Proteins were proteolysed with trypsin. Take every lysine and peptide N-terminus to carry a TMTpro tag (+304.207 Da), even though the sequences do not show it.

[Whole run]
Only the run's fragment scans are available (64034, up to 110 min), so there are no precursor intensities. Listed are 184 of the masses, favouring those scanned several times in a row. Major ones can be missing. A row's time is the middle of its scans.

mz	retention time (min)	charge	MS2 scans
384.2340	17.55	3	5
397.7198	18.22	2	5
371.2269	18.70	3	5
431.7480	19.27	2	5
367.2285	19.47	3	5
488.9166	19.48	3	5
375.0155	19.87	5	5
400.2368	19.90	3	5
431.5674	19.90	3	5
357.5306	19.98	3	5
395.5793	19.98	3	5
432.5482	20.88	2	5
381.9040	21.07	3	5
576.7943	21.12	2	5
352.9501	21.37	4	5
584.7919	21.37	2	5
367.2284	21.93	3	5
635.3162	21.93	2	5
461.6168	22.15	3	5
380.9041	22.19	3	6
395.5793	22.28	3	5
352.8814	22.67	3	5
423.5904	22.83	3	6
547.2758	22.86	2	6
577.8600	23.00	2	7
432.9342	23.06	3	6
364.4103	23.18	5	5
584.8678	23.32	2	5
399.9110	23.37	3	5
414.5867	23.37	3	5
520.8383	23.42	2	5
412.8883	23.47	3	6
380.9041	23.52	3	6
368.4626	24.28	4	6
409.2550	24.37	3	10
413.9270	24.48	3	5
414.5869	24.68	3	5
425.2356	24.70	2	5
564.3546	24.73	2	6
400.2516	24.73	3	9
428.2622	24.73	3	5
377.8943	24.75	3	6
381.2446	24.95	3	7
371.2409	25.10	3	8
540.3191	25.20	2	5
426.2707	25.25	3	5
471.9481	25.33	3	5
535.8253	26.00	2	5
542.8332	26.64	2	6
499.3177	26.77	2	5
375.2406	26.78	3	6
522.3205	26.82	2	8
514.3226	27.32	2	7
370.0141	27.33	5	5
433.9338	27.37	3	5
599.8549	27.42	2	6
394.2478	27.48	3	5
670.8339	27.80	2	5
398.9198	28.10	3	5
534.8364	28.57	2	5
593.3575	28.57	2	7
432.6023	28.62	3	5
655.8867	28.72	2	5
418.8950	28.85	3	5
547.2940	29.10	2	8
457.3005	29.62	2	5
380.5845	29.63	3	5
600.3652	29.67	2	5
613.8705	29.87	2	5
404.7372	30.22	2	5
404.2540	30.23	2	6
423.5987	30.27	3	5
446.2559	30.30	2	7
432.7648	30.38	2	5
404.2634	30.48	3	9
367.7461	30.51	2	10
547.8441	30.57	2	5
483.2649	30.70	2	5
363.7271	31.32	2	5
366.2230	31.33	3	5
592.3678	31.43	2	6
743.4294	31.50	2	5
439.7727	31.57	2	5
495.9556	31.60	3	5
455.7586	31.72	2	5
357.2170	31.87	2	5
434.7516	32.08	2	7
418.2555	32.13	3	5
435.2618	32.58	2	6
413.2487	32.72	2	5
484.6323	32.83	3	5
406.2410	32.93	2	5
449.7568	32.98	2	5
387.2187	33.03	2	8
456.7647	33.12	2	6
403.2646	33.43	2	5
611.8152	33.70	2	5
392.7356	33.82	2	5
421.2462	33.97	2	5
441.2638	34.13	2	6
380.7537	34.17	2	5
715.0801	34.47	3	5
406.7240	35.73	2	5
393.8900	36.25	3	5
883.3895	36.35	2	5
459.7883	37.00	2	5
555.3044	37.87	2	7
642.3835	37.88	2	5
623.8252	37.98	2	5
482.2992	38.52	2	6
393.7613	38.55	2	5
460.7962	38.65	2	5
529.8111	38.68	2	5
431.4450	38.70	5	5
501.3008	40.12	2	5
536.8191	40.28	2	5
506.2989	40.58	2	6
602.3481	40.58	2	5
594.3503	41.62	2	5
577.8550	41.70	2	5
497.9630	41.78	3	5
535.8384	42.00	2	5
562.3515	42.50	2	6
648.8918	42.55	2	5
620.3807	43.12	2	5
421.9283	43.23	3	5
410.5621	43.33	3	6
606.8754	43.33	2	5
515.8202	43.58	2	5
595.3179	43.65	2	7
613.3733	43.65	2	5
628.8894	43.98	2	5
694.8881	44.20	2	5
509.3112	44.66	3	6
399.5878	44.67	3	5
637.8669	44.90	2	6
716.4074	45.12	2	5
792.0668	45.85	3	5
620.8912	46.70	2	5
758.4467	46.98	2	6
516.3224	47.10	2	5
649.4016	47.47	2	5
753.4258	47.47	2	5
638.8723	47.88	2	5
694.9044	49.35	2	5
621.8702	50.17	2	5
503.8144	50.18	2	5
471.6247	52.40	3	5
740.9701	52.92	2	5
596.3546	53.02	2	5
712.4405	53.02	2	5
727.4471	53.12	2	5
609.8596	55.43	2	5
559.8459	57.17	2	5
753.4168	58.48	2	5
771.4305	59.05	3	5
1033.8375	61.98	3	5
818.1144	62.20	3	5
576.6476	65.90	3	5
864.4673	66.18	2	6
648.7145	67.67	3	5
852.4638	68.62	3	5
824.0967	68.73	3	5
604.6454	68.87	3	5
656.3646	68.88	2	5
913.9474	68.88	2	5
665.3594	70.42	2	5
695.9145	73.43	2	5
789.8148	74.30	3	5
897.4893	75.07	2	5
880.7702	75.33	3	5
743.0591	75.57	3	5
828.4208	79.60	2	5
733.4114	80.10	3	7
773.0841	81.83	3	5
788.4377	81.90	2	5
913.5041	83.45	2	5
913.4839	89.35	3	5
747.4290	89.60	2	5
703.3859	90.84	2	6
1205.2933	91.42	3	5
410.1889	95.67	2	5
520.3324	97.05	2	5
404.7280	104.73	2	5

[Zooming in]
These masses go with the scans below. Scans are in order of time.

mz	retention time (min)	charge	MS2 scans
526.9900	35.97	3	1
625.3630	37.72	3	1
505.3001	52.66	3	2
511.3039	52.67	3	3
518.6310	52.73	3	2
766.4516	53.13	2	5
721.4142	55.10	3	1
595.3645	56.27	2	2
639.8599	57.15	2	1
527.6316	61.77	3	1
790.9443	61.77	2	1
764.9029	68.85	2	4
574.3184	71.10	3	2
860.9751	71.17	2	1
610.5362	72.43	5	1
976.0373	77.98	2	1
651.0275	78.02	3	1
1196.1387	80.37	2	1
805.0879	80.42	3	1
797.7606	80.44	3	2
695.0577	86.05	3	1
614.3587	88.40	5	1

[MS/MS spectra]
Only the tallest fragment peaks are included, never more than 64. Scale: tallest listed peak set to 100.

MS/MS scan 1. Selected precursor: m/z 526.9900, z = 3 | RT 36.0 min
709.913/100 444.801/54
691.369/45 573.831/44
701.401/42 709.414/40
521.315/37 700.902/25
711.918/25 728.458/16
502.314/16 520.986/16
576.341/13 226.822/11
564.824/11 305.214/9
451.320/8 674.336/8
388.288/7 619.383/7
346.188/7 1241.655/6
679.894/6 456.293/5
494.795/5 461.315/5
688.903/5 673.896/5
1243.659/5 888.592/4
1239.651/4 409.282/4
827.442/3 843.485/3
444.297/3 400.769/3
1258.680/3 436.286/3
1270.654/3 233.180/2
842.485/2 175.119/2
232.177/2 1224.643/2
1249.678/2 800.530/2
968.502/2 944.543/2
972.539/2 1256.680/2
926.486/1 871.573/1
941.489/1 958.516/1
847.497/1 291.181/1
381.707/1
Candidates, best first:
1. RDDAPLRK (confidence 0.99)
Peak labels:
305.214  cleaved tag
346.188  b3 2+
381.707  b4 2+
400.769  y4-NH3 2+
409.282  y4 2+
436.286  y5-NH3 2+
444.801  y5 2+
451.320  y1
461.315  b1
502.314  y6 2+
520.986  p-H2O 3+
521.315  p-NH3 3+
564.824  b7 2+
576.341  b2
674.336  b3-NH3
691.369  b3
800.530  y4-NH3
871.573  y5-NH3
888.592  y5
944.543  a6
972.539  b6

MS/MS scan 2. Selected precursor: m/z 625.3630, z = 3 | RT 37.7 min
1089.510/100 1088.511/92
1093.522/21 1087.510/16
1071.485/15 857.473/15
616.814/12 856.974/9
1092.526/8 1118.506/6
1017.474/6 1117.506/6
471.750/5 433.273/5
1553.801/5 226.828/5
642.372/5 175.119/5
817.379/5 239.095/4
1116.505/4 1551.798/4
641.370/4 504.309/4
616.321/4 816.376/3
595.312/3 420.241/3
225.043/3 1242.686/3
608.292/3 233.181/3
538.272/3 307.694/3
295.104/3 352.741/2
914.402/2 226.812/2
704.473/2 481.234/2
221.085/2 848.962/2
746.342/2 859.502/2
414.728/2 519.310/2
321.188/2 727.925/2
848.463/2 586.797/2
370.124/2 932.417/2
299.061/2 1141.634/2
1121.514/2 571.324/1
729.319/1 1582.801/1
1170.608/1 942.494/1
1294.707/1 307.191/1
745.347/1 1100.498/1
Candidates, best first:
1. DVITHGQDKPR (confidence 0.90)
Peak labels:
175.119  y1
352.741  y3 2+
420.241  b1
519.310  b2
571.324  y7 2+
704.473  y3
727.925  y10 2+
1141.634  y7
1170.608  b8
1242.686  y8

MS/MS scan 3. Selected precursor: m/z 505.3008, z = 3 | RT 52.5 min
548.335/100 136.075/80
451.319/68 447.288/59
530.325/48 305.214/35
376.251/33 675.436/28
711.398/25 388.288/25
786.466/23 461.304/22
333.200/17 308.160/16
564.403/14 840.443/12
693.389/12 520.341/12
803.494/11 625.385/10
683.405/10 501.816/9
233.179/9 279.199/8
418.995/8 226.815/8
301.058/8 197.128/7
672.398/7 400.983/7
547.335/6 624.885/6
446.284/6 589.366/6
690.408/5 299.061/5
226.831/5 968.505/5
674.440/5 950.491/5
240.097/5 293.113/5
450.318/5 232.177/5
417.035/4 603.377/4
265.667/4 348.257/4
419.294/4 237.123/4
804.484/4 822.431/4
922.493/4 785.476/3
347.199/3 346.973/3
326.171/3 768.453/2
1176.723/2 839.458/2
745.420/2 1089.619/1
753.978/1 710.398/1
Candidates, best first: none found

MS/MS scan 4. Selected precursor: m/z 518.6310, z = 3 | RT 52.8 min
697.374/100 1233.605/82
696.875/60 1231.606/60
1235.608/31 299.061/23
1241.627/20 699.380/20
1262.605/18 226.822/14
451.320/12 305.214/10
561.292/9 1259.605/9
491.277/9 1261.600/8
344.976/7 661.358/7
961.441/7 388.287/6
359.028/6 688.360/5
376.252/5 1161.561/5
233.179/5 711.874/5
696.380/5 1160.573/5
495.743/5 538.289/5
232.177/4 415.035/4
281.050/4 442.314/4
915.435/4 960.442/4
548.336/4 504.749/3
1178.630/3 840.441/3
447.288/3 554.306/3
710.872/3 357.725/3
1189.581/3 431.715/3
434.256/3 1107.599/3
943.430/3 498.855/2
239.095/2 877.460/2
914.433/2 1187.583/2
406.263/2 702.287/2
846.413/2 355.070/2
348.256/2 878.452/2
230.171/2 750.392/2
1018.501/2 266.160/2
Candidates, best first: unknown

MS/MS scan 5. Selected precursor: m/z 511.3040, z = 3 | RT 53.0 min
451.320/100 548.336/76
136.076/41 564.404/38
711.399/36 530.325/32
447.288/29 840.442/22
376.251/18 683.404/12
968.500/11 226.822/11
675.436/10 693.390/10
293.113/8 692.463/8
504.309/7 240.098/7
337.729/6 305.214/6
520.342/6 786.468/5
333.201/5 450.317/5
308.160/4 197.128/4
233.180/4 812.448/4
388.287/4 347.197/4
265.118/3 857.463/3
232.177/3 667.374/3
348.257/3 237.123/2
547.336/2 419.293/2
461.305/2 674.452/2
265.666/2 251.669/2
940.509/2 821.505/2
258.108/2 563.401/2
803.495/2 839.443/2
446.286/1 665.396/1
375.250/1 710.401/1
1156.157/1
Candidates, best first:
1. AATYEQIK (confidence 0.99)
Peak labels:
136.076  imm(Y)
237.123  internal TY-CO
240.098  internal EQ-H2O
258.108  internal EQ
265.118  internal TY
293.113  internal YE
305.214  cleaved tag
348.257  a1
376.251  b1
419.293  a2
447.288  b2
451.320  y1
520.342  a3
530.325  b3-H2O
548.336  b3
564.404  y2
674.452  y3-H2O
675.436  y3-NH3
683.404  a4
692.463  y3
693.390  b4-H2O
711.399  b4
803.495  y4-H2O
812.448  a5
821.505  y4
840.442  b5
940.509  a6
968.500  b6

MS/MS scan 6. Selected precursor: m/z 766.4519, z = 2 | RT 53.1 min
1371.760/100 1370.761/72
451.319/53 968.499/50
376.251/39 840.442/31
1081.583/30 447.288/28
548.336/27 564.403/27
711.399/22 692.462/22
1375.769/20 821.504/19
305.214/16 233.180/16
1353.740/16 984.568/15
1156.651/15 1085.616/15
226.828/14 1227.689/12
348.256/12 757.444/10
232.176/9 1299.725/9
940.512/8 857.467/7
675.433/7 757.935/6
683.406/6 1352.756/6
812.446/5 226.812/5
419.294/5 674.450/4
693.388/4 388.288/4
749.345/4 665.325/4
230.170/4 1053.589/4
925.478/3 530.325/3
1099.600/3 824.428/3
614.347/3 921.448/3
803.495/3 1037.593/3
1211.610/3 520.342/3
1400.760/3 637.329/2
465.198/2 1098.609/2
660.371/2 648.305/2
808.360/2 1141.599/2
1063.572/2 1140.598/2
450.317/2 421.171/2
Same neutral mass as scan 5, at another charge and at about the same time. Recurring here: that scan's b3, b4, b5, b6, y1, y2, y3 and y4.
Candidates, best first:
1. AATYEQIK (confidence 0.99)
Peak labels:
305.214  cleaved tag
348.256  a1
376.251  b1
419.294  a2
421.171  internal YEQ
447.288  b2
451.319  y1
465.198  internal ATYE
520.342  a3
530.325  b3-H2O
548.336  b3
564.403  y2
674.450  y3-H2O
675.433  y3-NH3
683.406  a4
692.462  y3
693.388  b4-H2O
711.399  b4
757.444  p-H2O 2+
757.935  p-NH3 2+
803.495  y4-H2O
812.446  a5
821.504  y4
840.442  b5
968.499  b6
984.568  y5
1053.589  a7
1063.572  b7-H2O
1081.583  b7
1085.616  y6
1156.651  y7

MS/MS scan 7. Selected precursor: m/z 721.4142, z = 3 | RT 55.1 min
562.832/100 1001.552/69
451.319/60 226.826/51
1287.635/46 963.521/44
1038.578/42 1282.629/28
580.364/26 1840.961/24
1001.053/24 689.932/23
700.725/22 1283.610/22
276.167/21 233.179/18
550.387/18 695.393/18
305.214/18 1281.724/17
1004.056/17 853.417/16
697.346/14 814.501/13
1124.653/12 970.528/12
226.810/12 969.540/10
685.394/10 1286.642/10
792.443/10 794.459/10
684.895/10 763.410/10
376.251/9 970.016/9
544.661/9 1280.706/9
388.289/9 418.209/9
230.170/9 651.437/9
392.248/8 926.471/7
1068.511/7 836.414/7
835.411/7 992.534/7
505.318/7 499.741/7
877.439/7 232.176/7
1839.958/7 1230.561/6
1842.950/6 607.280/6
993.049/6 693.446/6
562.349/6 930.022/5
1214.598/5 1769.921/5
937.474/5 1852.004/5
Candidates, best first:
1. SGKQDPFVDEK (confidence 0.99)
Peak labels:
305.214  cleaved tag
392.248  b1
451.319  y1
505.318  b4 2+
562.349  y2-H2O
562.832  b5 2+
580.364  y2
684.895  b7 2+
685.394  b7 2+ isotope
695.393  y3
794.459  y4
1038.578  y6
1124.653  b5
Likely interfering peptide: AMGAQYLETR, charge 2, m/z 722.38; its peaks: y2 276.167, b5 763.410, b6 926.471, y8 937.474, y9 1068.511

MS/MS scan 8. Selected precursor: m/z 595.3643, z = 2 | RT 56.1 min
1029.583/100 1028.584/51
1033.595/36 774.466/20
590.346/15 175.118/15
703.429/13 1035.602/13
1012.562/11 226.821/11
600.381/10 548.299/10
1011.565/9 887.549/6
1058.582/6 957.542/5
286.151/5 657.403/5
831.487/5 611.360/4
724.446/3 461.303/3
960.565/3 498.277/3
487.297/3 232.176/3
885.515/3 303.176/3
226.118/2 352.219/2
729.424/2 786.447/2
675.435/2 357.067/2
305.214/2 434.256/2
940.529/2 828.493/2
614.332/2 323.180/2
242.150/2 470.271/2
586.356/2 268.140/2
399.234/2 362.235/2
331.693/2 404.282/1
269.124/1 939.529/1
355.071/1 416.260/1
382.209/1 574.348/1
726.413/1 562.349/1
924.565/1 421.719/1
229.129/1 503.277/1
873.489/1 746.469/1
Candidates, best first:
1. GVELAIQR (confidence 0.99)
Peak labels:
175.118  y1
286.151  y2-NH3
303.176  y2
305.214  cleaved tag
362.235  b1
399.234  y3-NH3
416.260  y3
461.303  b2
470.271  y4-NH3
487.297  y4
562.349  a3
586.356  p-H2O 2+
590.346  b3
600.381  y5
675.435  a4
703.429  b4
729.424  y6
746.469  a5
774.466  b5
828.493  y7
887.549  b6

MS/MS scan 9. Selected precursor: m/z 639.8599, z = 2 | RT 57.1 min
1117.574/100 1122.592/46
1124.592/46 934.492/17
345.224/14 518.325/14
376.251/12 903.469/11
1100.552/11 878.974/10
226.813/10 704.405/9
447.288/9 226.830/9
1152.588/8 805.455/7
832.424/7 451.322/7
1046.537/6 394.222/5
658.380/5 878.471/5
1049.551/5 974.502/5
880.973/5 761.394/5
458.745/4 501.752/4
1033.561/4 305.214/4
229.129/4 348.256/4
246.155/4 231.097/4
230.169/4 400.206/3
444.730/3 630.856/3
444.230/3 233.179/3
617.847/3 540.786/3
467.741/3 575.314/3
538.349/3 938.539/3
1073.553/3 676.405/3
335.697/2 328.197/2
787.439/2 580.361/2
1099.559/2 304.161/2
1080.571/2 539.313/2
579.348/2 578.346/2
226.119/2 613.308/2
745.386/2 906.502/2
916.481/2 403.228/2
Candidates, best first:
1. AAAWTEVAR (confidence 0.99)
Peak labels:
229.129  y2-NH3
246.155  y2
305.214  cleaved tag
328.197  y3-NH3
345.224  y3
348.256  a1
376.251  b1
447.288  b2
518.325  b3
575.314  y5
630.856  p-H2O 2+
676.405  a4
704.405  b4
761.394  y6
787.439  b5-H2O
805.455  b5
832.424  y7
903.469  y8
906.502  a6
916.481  b6-H2O
934.492  b6
1033.561  b7

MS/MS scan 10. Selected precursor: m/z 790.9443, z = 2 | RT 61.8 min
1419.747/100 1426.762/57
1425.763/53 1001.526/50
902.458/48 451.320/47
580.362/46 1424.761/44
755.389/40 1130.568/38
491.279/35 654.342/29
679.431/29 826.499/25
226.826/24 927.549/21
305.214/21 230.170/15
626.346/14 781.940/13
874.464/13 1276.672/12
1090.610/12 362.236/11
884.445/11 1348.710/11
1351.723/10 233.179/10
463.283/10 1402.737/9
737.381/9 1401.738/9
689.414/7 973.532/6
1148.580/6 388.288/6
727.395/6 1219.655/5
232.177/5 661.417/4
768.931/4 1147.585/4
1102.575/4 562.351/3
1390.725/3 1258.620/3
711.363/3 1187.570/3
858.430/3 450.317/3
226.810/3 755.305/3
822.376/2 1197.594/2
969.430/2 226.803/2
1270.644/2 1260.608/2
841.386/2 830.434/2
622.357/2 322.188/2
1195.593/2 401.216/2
Candidates, best first:
1. GEYTFVEK (confidence 0.99)
Peak labels:
305.214  cleaved tag
362.236  b1
451.320  y1
463.283  a2
491.279  b2
562.351  y2-H2O
580.362  y2
626.346  a3
654.342  b3
661.417  y3-H2O
679.431  y3
727.395  a4
737.381  b4-H2O
755.389  b4
781.940  p-H2O 2+
826.499  y4
874.464  a5
884.445  b5-H2O
902.458  b5
927.549  y5
973.532  a6
1001.526  b6
1090.610  y6
1102.575  a7
1130.568  b7
1219.655  y7

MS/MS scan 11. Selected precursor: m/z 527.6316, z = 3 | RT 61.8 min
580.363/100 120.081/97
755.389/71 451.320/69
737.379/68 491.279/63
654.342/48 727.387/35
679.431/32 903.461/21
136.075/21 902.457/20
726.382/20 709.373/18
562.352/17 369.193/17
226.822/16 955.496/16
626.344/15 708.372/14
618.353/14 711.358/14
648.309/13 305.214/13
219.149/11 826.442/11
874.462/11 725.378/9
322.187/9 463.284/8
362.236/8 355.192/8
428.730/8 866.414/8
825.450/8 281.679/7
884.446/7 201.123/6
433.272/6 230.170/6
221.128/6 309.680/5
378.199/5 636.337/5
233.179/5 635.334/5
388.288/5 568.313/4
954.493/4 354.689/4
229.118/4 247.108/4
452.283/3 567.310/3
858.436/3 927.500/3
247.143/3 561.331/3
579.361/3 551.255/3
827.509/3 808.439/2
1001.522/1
Same neutral mass as scan 10, in a different charge state and at about the same time. Shared peaks include scan 10's b2, b3, b4, b5, b6, y1, y2 and y3.
Candidates, best first:
1. GEYTFVEK (confidence 0.99)
Peak labels:
120.081  imm(F)
136.075  imm(Y)
201.123  internal VE-CO
219.149  internal FV-CO
229.118  internal VE
247.143  internal FV
281.679  y2-H2O 2+
305.214  cleaved tag
362.236  b1
451.320  y1
463.284  a2
491.279  b2
562.352  y2-H2O
580.363  y2
626.344  a3
636.337  b3-H2O
654.342  b3
679.431  y3
737.379  b4-H2O
755.389  b4
874.462  a5
884.446  b5-H2O
902.457  b5
903.461  b5 isotope
1001.522  b6

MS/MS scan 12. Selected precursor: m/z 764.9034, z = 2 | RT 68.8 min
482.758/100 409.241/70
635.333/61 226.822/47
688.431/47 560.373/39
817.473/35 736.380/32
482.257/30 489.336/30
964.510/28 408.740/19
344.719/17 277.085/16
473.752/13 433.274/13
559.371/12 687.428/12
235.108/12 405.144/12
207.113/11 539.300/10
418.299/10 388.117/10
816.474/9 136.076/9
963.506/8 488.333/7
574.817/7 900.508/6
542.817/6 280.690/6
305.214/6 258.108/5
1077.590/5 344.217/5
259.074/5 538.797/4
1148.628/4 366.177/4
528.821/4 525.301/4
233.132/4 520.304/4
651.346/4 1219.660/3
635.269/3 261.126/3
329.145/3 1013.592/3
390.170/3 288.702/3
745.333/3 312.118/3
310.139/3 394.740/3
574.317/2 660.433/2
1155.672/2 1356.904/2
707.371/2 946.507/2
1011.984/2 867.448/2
Candidates, best first:
1. LAAQEM[+15.9949]LAAYAG (confidence 0.99)
Peak labels:
136.076  imm(Y)
305.214  cleaved tag
310.139  y3
329.145  internal AQE
390.170  internal EM[+15.9949]L
405.144  internal QEM[+15.9949]
418.299  b1
489.336  b2
560.373  b3
660.433  a4
688.431  b4
817.473  b5
900.508  b6-CH4SO
946.507  b6-H2O
964.510  b6
1013.592  b7-CH4SO
1077.590  b7
1148.628  b8
1155.672  b9-CH4SO
1219.660  b9

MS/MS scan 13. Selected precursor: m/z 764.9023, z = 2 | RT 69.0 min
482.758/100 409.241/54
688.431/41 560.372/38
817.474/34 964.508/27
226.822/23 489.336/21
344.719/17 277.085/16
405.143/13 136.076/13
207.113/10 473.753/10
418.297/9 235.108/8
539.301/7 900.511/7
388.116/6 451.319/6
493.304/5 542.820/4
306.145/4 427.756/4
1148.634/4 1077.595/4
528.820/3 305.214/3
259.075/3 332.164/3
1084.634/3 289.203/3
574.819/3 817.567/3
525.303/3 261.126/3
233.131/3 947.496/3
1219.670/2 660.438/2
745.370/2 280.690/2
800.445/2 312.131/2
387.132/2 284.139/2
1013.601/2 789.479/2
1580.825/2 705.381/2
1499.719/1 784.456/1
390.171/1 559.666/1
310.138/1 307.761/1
Same precursor as scan 12 and at about the same time. Shared peaks include scan 12's b3, b4, b5, b6, b7, b8, b9 and y3.
Candidates, best first:
1. LAAQEM[+15.9949]LAAYAG (confidence 0.99)
Peak labels:
136.076  imm(Y)
305.214  cleaved tag
306.145  internal AAY
310.138  y3
332.164  internal M[+15.9949]LA
387.132  internal QEM[+15.9949]-H2O
390.171  internal EM[+15.9949]L
405.143  internal QEM[+15.9949]
418.297  b1
489.336  b2
560.372  b3
660.438  a4
688.431  b4
789.479  a5
800.445  b5-NH3
817.474  b5
900.511  b6-CH4SO
964.508  b6
1013.601  b7-CH4SO
1077.595  b7
1084.634  b8-CH4SO
1148.634  b8
1219.670  b9

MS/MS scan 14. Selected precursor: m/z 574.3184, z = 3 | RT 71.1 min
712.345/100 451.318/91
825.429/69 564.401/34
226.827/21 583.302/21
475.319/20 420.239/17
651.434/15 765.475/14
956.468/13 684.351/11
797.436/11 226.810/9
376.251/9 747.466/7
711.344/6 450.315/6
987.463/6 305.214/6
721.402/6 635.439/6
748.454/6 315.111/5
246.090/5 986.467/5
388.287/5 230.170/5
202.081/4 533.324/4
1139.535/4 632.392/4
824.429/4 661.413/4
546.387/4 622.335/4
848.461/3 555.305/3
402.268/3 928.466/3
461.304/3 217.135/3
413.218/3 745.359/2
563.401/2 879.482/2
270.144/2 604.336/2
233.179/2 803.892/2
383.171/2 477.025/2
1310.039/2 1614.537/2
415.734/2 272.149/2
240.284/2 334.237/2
Candidates, best first:
1. DYELMNSIK (confidence 0.99)
Peak labels:
202.081  internal NS
246.090  internal MN
305.214  cleaved tag
420.239  b1
451.318  y1
555.305  a2
564.401  y2
583.302  b2
651.434  y3
684.351  a3
712.345  b3
747.466  y4-H2O
748.454  y4-NH3
765.475  y4
797.436  a4
825.429  b4
879.482  y5-NH3
956.468  b5
1139.535  b7-H2O

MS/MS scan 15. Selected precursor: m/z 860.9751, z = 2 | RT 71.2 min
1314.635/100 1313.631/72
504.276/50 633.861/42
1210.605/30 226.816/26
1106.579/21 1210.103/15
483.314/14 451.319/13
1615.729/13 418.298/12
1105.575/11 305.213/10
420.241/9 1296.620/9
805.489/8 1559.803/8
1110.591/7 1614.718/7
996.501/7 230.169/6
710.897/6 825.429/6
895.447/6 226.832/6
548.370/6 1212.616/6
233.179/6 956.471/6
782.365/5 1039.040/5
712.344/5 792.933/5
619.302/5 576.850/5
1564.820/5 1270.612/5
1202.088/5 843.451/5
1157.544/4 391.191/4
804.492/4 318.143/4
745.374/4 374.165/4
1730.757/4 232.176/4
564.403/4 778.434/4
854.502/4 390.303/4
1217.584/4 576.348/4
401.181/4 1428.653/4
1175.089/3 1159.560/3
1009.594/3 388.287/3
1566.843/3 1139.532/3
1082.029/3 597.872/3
Same neutral mass as scan 14, at another charge and at about the same time. The peaks in common include that scan's b1, b3, b4, b5, y1 and y2.
Candidates, best first:
1. DYELMNSIK (confidence 0.90)
Peak labels:
305.213  cleaved tag
420.241  b1
451.319  y1
564.403  y2
712.344  b3
825.429  b4
956.471  b5
1009.594  y6
1139.532  b7-H2O
1157.544  b7

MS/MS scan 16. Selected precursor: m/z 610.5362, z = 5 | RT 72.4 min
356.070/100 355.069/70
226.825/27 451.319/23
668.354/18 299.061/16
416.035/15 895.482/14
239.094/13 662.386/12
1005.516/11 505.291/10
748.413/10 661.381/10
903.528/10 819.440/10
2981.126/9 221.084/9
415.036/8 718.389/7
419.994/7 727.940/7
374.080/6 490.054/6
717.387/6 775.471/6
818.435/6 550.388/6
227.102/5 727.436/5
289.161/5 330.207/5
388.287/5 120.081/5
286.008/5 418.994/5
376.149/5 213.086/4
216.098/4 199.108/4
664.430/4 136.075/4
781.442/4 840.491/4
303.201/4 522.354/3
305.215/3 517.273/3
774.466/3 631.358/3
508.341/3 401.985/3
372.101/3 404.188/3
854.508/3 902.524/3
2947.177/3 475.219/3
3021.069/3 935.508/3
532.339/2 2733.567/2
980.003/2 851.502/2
Candidates, best first:
1. AEYINPDYVPEPEKMNVK (confidence 0.99)
Peak labels:
136.075  imm(Y)
305.215  cleaved tag
451.319  y1
505.291  b2
550.388  y2
664.430  y3
668.354  b3
727.436  y7 2+
727.940  y7 2+ isotope
781.442  b4
840.491  y9 2+
895.482  b5

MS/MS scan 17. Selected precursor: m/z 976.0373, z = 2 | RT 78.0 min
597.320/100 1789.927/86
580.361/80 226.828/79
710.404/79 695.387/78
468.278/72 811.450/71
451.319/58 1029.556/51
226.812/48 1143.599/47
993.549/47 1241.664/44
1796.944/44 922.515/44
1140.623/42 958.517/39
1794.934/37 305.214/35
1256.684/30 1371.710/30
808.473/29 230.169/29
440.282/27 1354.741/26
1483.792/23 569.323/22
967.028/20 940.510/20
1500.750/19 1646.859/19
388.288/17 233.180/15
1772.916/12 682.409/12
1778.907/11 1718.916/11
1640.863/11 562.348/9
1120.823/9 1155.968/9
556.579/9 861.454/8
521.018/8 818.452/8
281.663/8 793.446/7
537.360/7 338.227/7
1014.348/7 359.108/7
Candidates, best first:
1. YEITFANIDEK (confidence 0.99)
Peak labels:
305.214  cleaved tag
440.282  a1
451.319  y1
468.278  b1
562.348  y2-H2O
569.323  a2
580.361  y2
597.320  b2
682.409  a3
695.387  y3
710.404  b3
793.446  b4-H2O
808.473  y4
811.450  b4
922.515  y5
940.510  b5-H2O
958.517  b5
967.028  p-H2O 2+
993.549  y6
1029.556  b6
1140.623  y7
1143.599  b7
1241.664  y8
1256.684  b8
1354.741  y9
1371.710  b9
1483.792  y10
1500.750  b10

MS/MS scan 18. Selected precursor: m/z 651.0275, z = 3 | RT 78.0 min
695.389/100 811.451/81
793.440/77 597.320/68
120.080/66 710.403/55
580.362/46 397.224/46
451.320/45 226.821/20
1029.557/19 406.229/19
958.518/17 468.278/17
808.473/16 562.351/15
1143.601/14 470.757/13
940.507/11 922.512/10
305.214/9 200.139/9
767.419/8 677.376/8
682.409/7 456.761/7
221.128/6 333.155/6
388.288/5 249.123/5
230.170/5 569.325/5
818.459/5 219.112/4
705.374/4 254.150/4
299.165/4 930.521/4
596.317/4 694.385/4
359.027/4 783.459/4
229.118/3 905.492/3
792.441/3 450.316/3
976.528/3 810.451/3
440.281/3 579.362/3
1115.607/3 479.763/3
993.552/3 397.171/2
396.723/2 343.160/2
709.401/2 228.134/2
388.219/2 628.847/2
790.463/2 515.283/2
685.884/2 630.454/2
The same neutral mass as scan 17, in a different charge state and at about the same time. The peaks in common include that scan's b6, b7, y1, y2, y3, y4, y5 and y6.
Candidates, best first:
1. YEITFANIDEK (confidence 0.99)
Peak labels:
120.080  imm(F)
200.139  internal NI-CO
219.112  internal FA
221.128  internal TF-CO
228.134  internal NI
229.118  internal ID
249.123  internal TF
305.214  cleaved tag
333.155  internal FAN
343.160  internal NID
440.281  a1
451.320  y1
468.278  b1
562.351  y2-H2O
569.325  a2
580.362  y2
597.320  b2
677.376  y3-H2O
682.409  a3
695.389  y3
710.403  b3
783.459  a4
790.463  y4-H2O
793.440  b4-H2O
808.473  y4
811.451  b4
905.492  y5-NH3
922.512  y5
930.521  a5
940.507  b5-H2O
958.518  b5
976.528  y6-NH3
993.552  y6
1029.557  b6
1115.607  a7
1143.601  b7

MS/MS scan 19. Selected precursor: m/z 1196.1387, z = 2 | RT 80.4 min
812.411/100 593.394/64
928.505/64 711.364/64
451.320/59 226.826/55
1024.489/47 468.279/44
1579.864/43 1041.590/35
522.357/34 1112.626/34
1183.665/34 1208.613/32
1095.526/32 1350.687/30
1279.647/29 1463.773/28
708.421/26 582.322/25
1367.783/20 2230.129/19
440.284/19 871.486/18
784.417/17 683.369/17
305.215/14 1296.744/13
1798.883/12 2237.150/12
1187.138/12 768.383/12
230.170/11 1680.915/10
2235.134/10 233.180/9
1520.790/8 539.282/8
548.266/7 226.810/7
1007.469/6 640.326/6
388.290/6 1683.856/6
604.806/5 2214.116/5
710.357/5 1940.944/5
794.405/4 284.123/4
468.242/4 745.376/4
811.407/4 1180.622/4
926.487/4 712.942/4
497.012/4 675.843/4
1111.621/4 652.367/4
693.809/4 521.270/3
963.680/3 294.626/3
Candidates, best first:
1. YNETPDALAALGYDAAK (confidence 0.99)
Peak labels:
284.123  internal PDA
305.215  cleaved tag
440.284  a1
451.320  y1
468.242  internal PDALA
468.279  b1
522.357  y2
539.282  internal PDALAA
582.322  b2
593.394  y3
683.369  a3
708.421  y4
711.364  b3
784.417  a4
794.405  b4-H2O
812.411  b4
871.486  y5
928.505  y6
1007.469  b6-NH3
1024.489  b6
1041.590  y7
1095.526  b7
1112.626  y8
1180.622  a8
1183.665  y9
1187.138  p-H2O 2+
1208.613  b8
1279.647  b9
1296.744  y10
1350.687  b10
1367.783  y11
1463.773  b11
1520.790  b12
1579.864  y13
1680.915  y14
1683.856  b13
1798.883  b14
1940.944  b16

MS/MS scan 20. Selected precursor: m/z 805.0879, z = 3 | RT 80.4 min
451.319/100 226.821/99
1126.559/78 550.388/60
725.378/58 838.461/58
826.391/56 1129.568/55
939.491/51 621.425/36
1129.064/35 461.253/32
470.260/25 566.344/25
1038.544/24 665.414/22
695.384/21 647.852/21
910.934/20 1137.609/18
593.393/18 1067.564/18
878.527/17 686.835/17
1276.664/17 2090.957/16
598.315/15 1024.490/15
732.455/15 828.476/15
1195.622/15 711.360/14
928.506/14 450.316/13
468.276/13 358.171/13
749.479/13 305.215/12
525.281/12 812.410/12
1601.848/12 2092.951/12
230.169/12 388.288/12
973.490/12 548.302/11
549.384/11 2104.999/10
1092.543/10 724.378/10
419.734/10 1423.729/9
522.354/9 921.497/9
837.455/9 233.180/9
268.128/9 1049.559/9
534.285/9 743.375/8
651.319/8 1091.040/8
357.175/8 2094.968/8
Candidates, best first: not identified

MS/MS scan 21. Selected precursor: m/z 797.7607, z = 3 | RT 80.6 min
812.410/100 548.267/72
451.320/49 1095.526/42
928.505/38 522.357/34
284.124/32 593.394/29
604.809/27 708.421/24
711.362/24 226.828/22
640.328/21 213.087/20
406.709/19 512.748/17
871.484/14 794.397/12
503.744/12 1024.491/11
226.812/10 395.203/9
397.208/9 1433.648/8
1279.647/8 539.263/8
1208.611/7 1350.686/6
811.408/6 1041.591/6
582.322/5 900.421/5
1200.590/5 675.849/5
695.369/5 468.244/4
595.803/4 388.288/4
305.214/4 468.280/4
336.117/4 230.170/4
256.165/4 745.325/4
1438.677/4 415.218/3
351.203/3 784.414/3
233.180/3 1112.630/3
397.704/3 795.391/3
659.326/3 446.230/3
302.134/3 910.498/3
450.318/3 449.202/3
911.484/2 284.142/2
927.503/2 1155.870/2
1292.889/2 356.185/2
The same neutral mass as scan 19, at another charge and at about the same time. The peaks in common include that scan's y1, y2, y3, y4, y5, y6, y7 and y8.
Candidates, best first:
1. YNETPDALAALGYDAAK (confidence 0.99)
Peak labels:
213.087  internal PD
256.165  internal ALA
284.124  internal PDA
305.214  cleaved tag
336.117  internal GYD
397.208  internal PDAL
449.202  internal LGYD
451.320  y1
468.244  internal PDALA
468.280  b1
522.357  y2
582.322  b2
593.394  y3
708.421  y4
711.362  b3
784.414  a4
794.397  b4-H2O
795.391  b4-NH3
812.410  b4
871.484  y5
910.498  y6-H2O
911.484  y6-NH3
928.505  y6
1024.491  b6
1041.591  y7
1095.526  b7
1112.630  y8
1208.611  b8
1279.647  b9
1350.686  b10

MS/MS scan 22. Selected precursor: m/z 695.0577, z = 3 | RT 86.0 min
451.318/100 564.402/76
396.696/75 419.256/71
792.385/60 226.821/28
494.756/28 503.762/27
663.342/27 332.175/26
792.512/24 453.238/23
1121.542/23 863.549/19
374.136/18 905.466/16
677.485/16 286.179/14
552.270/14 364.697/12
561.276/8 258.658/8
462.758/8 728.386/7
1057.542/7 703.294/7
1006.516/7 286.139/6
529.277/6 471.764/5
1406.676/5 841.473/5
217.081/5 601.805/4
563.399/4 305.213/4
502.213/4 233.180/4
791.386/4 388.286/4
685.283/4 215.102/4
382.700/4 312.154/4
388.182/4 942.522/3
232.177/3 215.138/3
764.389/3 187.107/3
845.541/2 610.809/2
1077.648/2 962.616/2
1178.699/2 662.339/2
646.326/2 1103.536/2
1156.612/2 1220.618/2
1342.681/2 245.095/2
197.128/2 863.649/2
Candidates, best first:
1. NPM[+15.9949]ELTDVADLLK (confidence 0.99)
Peak labels:
187.107  internal DV-CO
197.128  internal LT-H2O
215.102  internal DV
215.138  internal LT
217.081  internal TD
245.095  internal PM[+15.9949]
286.139  internal DVA
305.213  cleaved tag
374.136  internal PM[+15.9949]E
419.256  b1
451.318  y1
564.402  y2
663.342  b3
677.485  y3
703.294  internal PM[+15.9949]ELTD
728.386  b4-CH4SO
764.389  a4
792.385  b4
792.512  y4
841.473  b5-CH4SO
845.541  y5-H2O
863.549  y5
905.466  b5
942.522  b6-CH4SO
962.616  y6
1006.516  b6
1057.542  b7-CH4SO
1077.648  y7
1103.536  b7-H2O
1121.542  b7
1156.612  b8-CH4SO
1178.699  y8
1220.618  b8
1342.681  b10-CH4SO
1406.676  b10

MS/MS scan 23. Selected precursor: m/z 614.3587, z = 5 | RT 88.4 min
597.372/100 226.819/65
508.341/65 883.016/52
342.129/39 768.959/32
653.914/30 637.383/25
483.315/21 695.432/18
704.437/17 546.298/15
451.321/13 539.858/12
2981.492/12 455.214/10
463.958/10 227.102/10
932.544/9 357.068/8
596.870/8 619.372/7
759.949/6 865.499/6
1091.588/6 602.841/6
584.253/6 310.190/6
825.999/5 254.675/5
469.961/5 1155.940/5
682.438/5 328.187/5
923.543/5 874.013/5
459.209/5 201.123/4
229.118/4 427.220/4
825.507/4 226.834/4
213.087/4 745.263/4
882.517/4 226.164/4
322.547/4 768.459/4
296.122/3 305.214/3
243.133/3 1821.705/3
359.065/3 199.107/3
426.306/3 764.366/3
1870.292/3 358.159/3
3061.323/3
Candidates, best first:
1. IKDLDITELDVLPEDLEGK (confidence 0.99)
Peak labels:
199.107  internal PE-CO
201.123  internal DL-CO
226.164  y1 2+
227.102  internal PE
229.118  internal DL
243.133  internal EL
254.675  y2 2+
305.214  cleaved tag
310.190  y3-H2O 2+
328.187  internal LDV
342.129  internal PED
358.159  internal ELD
451.321  y1
455.214  internal LPED
459.209  internal DITE
483.315  b3 2+
508.341  y2
539.858  b4 2+
546.298  y7 2+
584.253  internal PEDLE
597.372  b5 2+
602.841  y8 2+
619.372  y3-H2O
637.383  y3
653.914  b6 2+
695.432  b7-H2O 2+
704.437  b7 2+
759.949  b8-H2O 2+
768.959  b8 2+
825.507  b9 2+
865.499  y5
874.013  b10-H2O 2+
883.016  b10 2+
923.543  b11-H2O 2+
932.544  b11 2+
1091.588  y7

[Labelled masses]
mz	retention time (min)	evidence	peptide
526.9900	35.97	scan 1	RDDAPLRK
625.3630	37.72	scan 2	DVITHGQDKPR
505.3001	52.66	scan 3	unknown
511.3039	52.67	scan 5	AATYEQIK
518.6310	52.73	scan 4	unknown
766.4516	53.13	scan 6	AATYEQIK
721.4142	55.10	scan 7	SGKQDPFVDEK
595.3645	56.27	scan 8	GVELAIQR
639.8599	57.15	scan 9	AAAWTEVAR
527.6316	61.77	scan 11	GEYTFVEK
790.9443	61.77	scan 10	GEYTFVEK
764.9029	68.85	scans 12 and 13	LAAQEM[+15.9949]LAAYAG
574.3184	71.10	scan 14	DYELMNSIK
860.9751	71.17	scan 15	DYELMNSIK
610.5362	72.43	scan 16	AEYINPDYVPEPEKMNVK
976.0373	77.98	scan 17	YEITFANIDEK
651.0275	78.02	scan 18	YEITFANIDEK
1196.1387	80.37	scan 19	YNETPDALAALGYDAAK
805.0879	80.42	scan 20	unknown
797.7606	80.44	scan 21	YNETPDALAALGYDAAK
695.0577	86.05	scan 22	NPM[+15.9949]ELTDVADLLK
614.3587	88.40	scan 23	IKDLDITELDVLPEDLEGK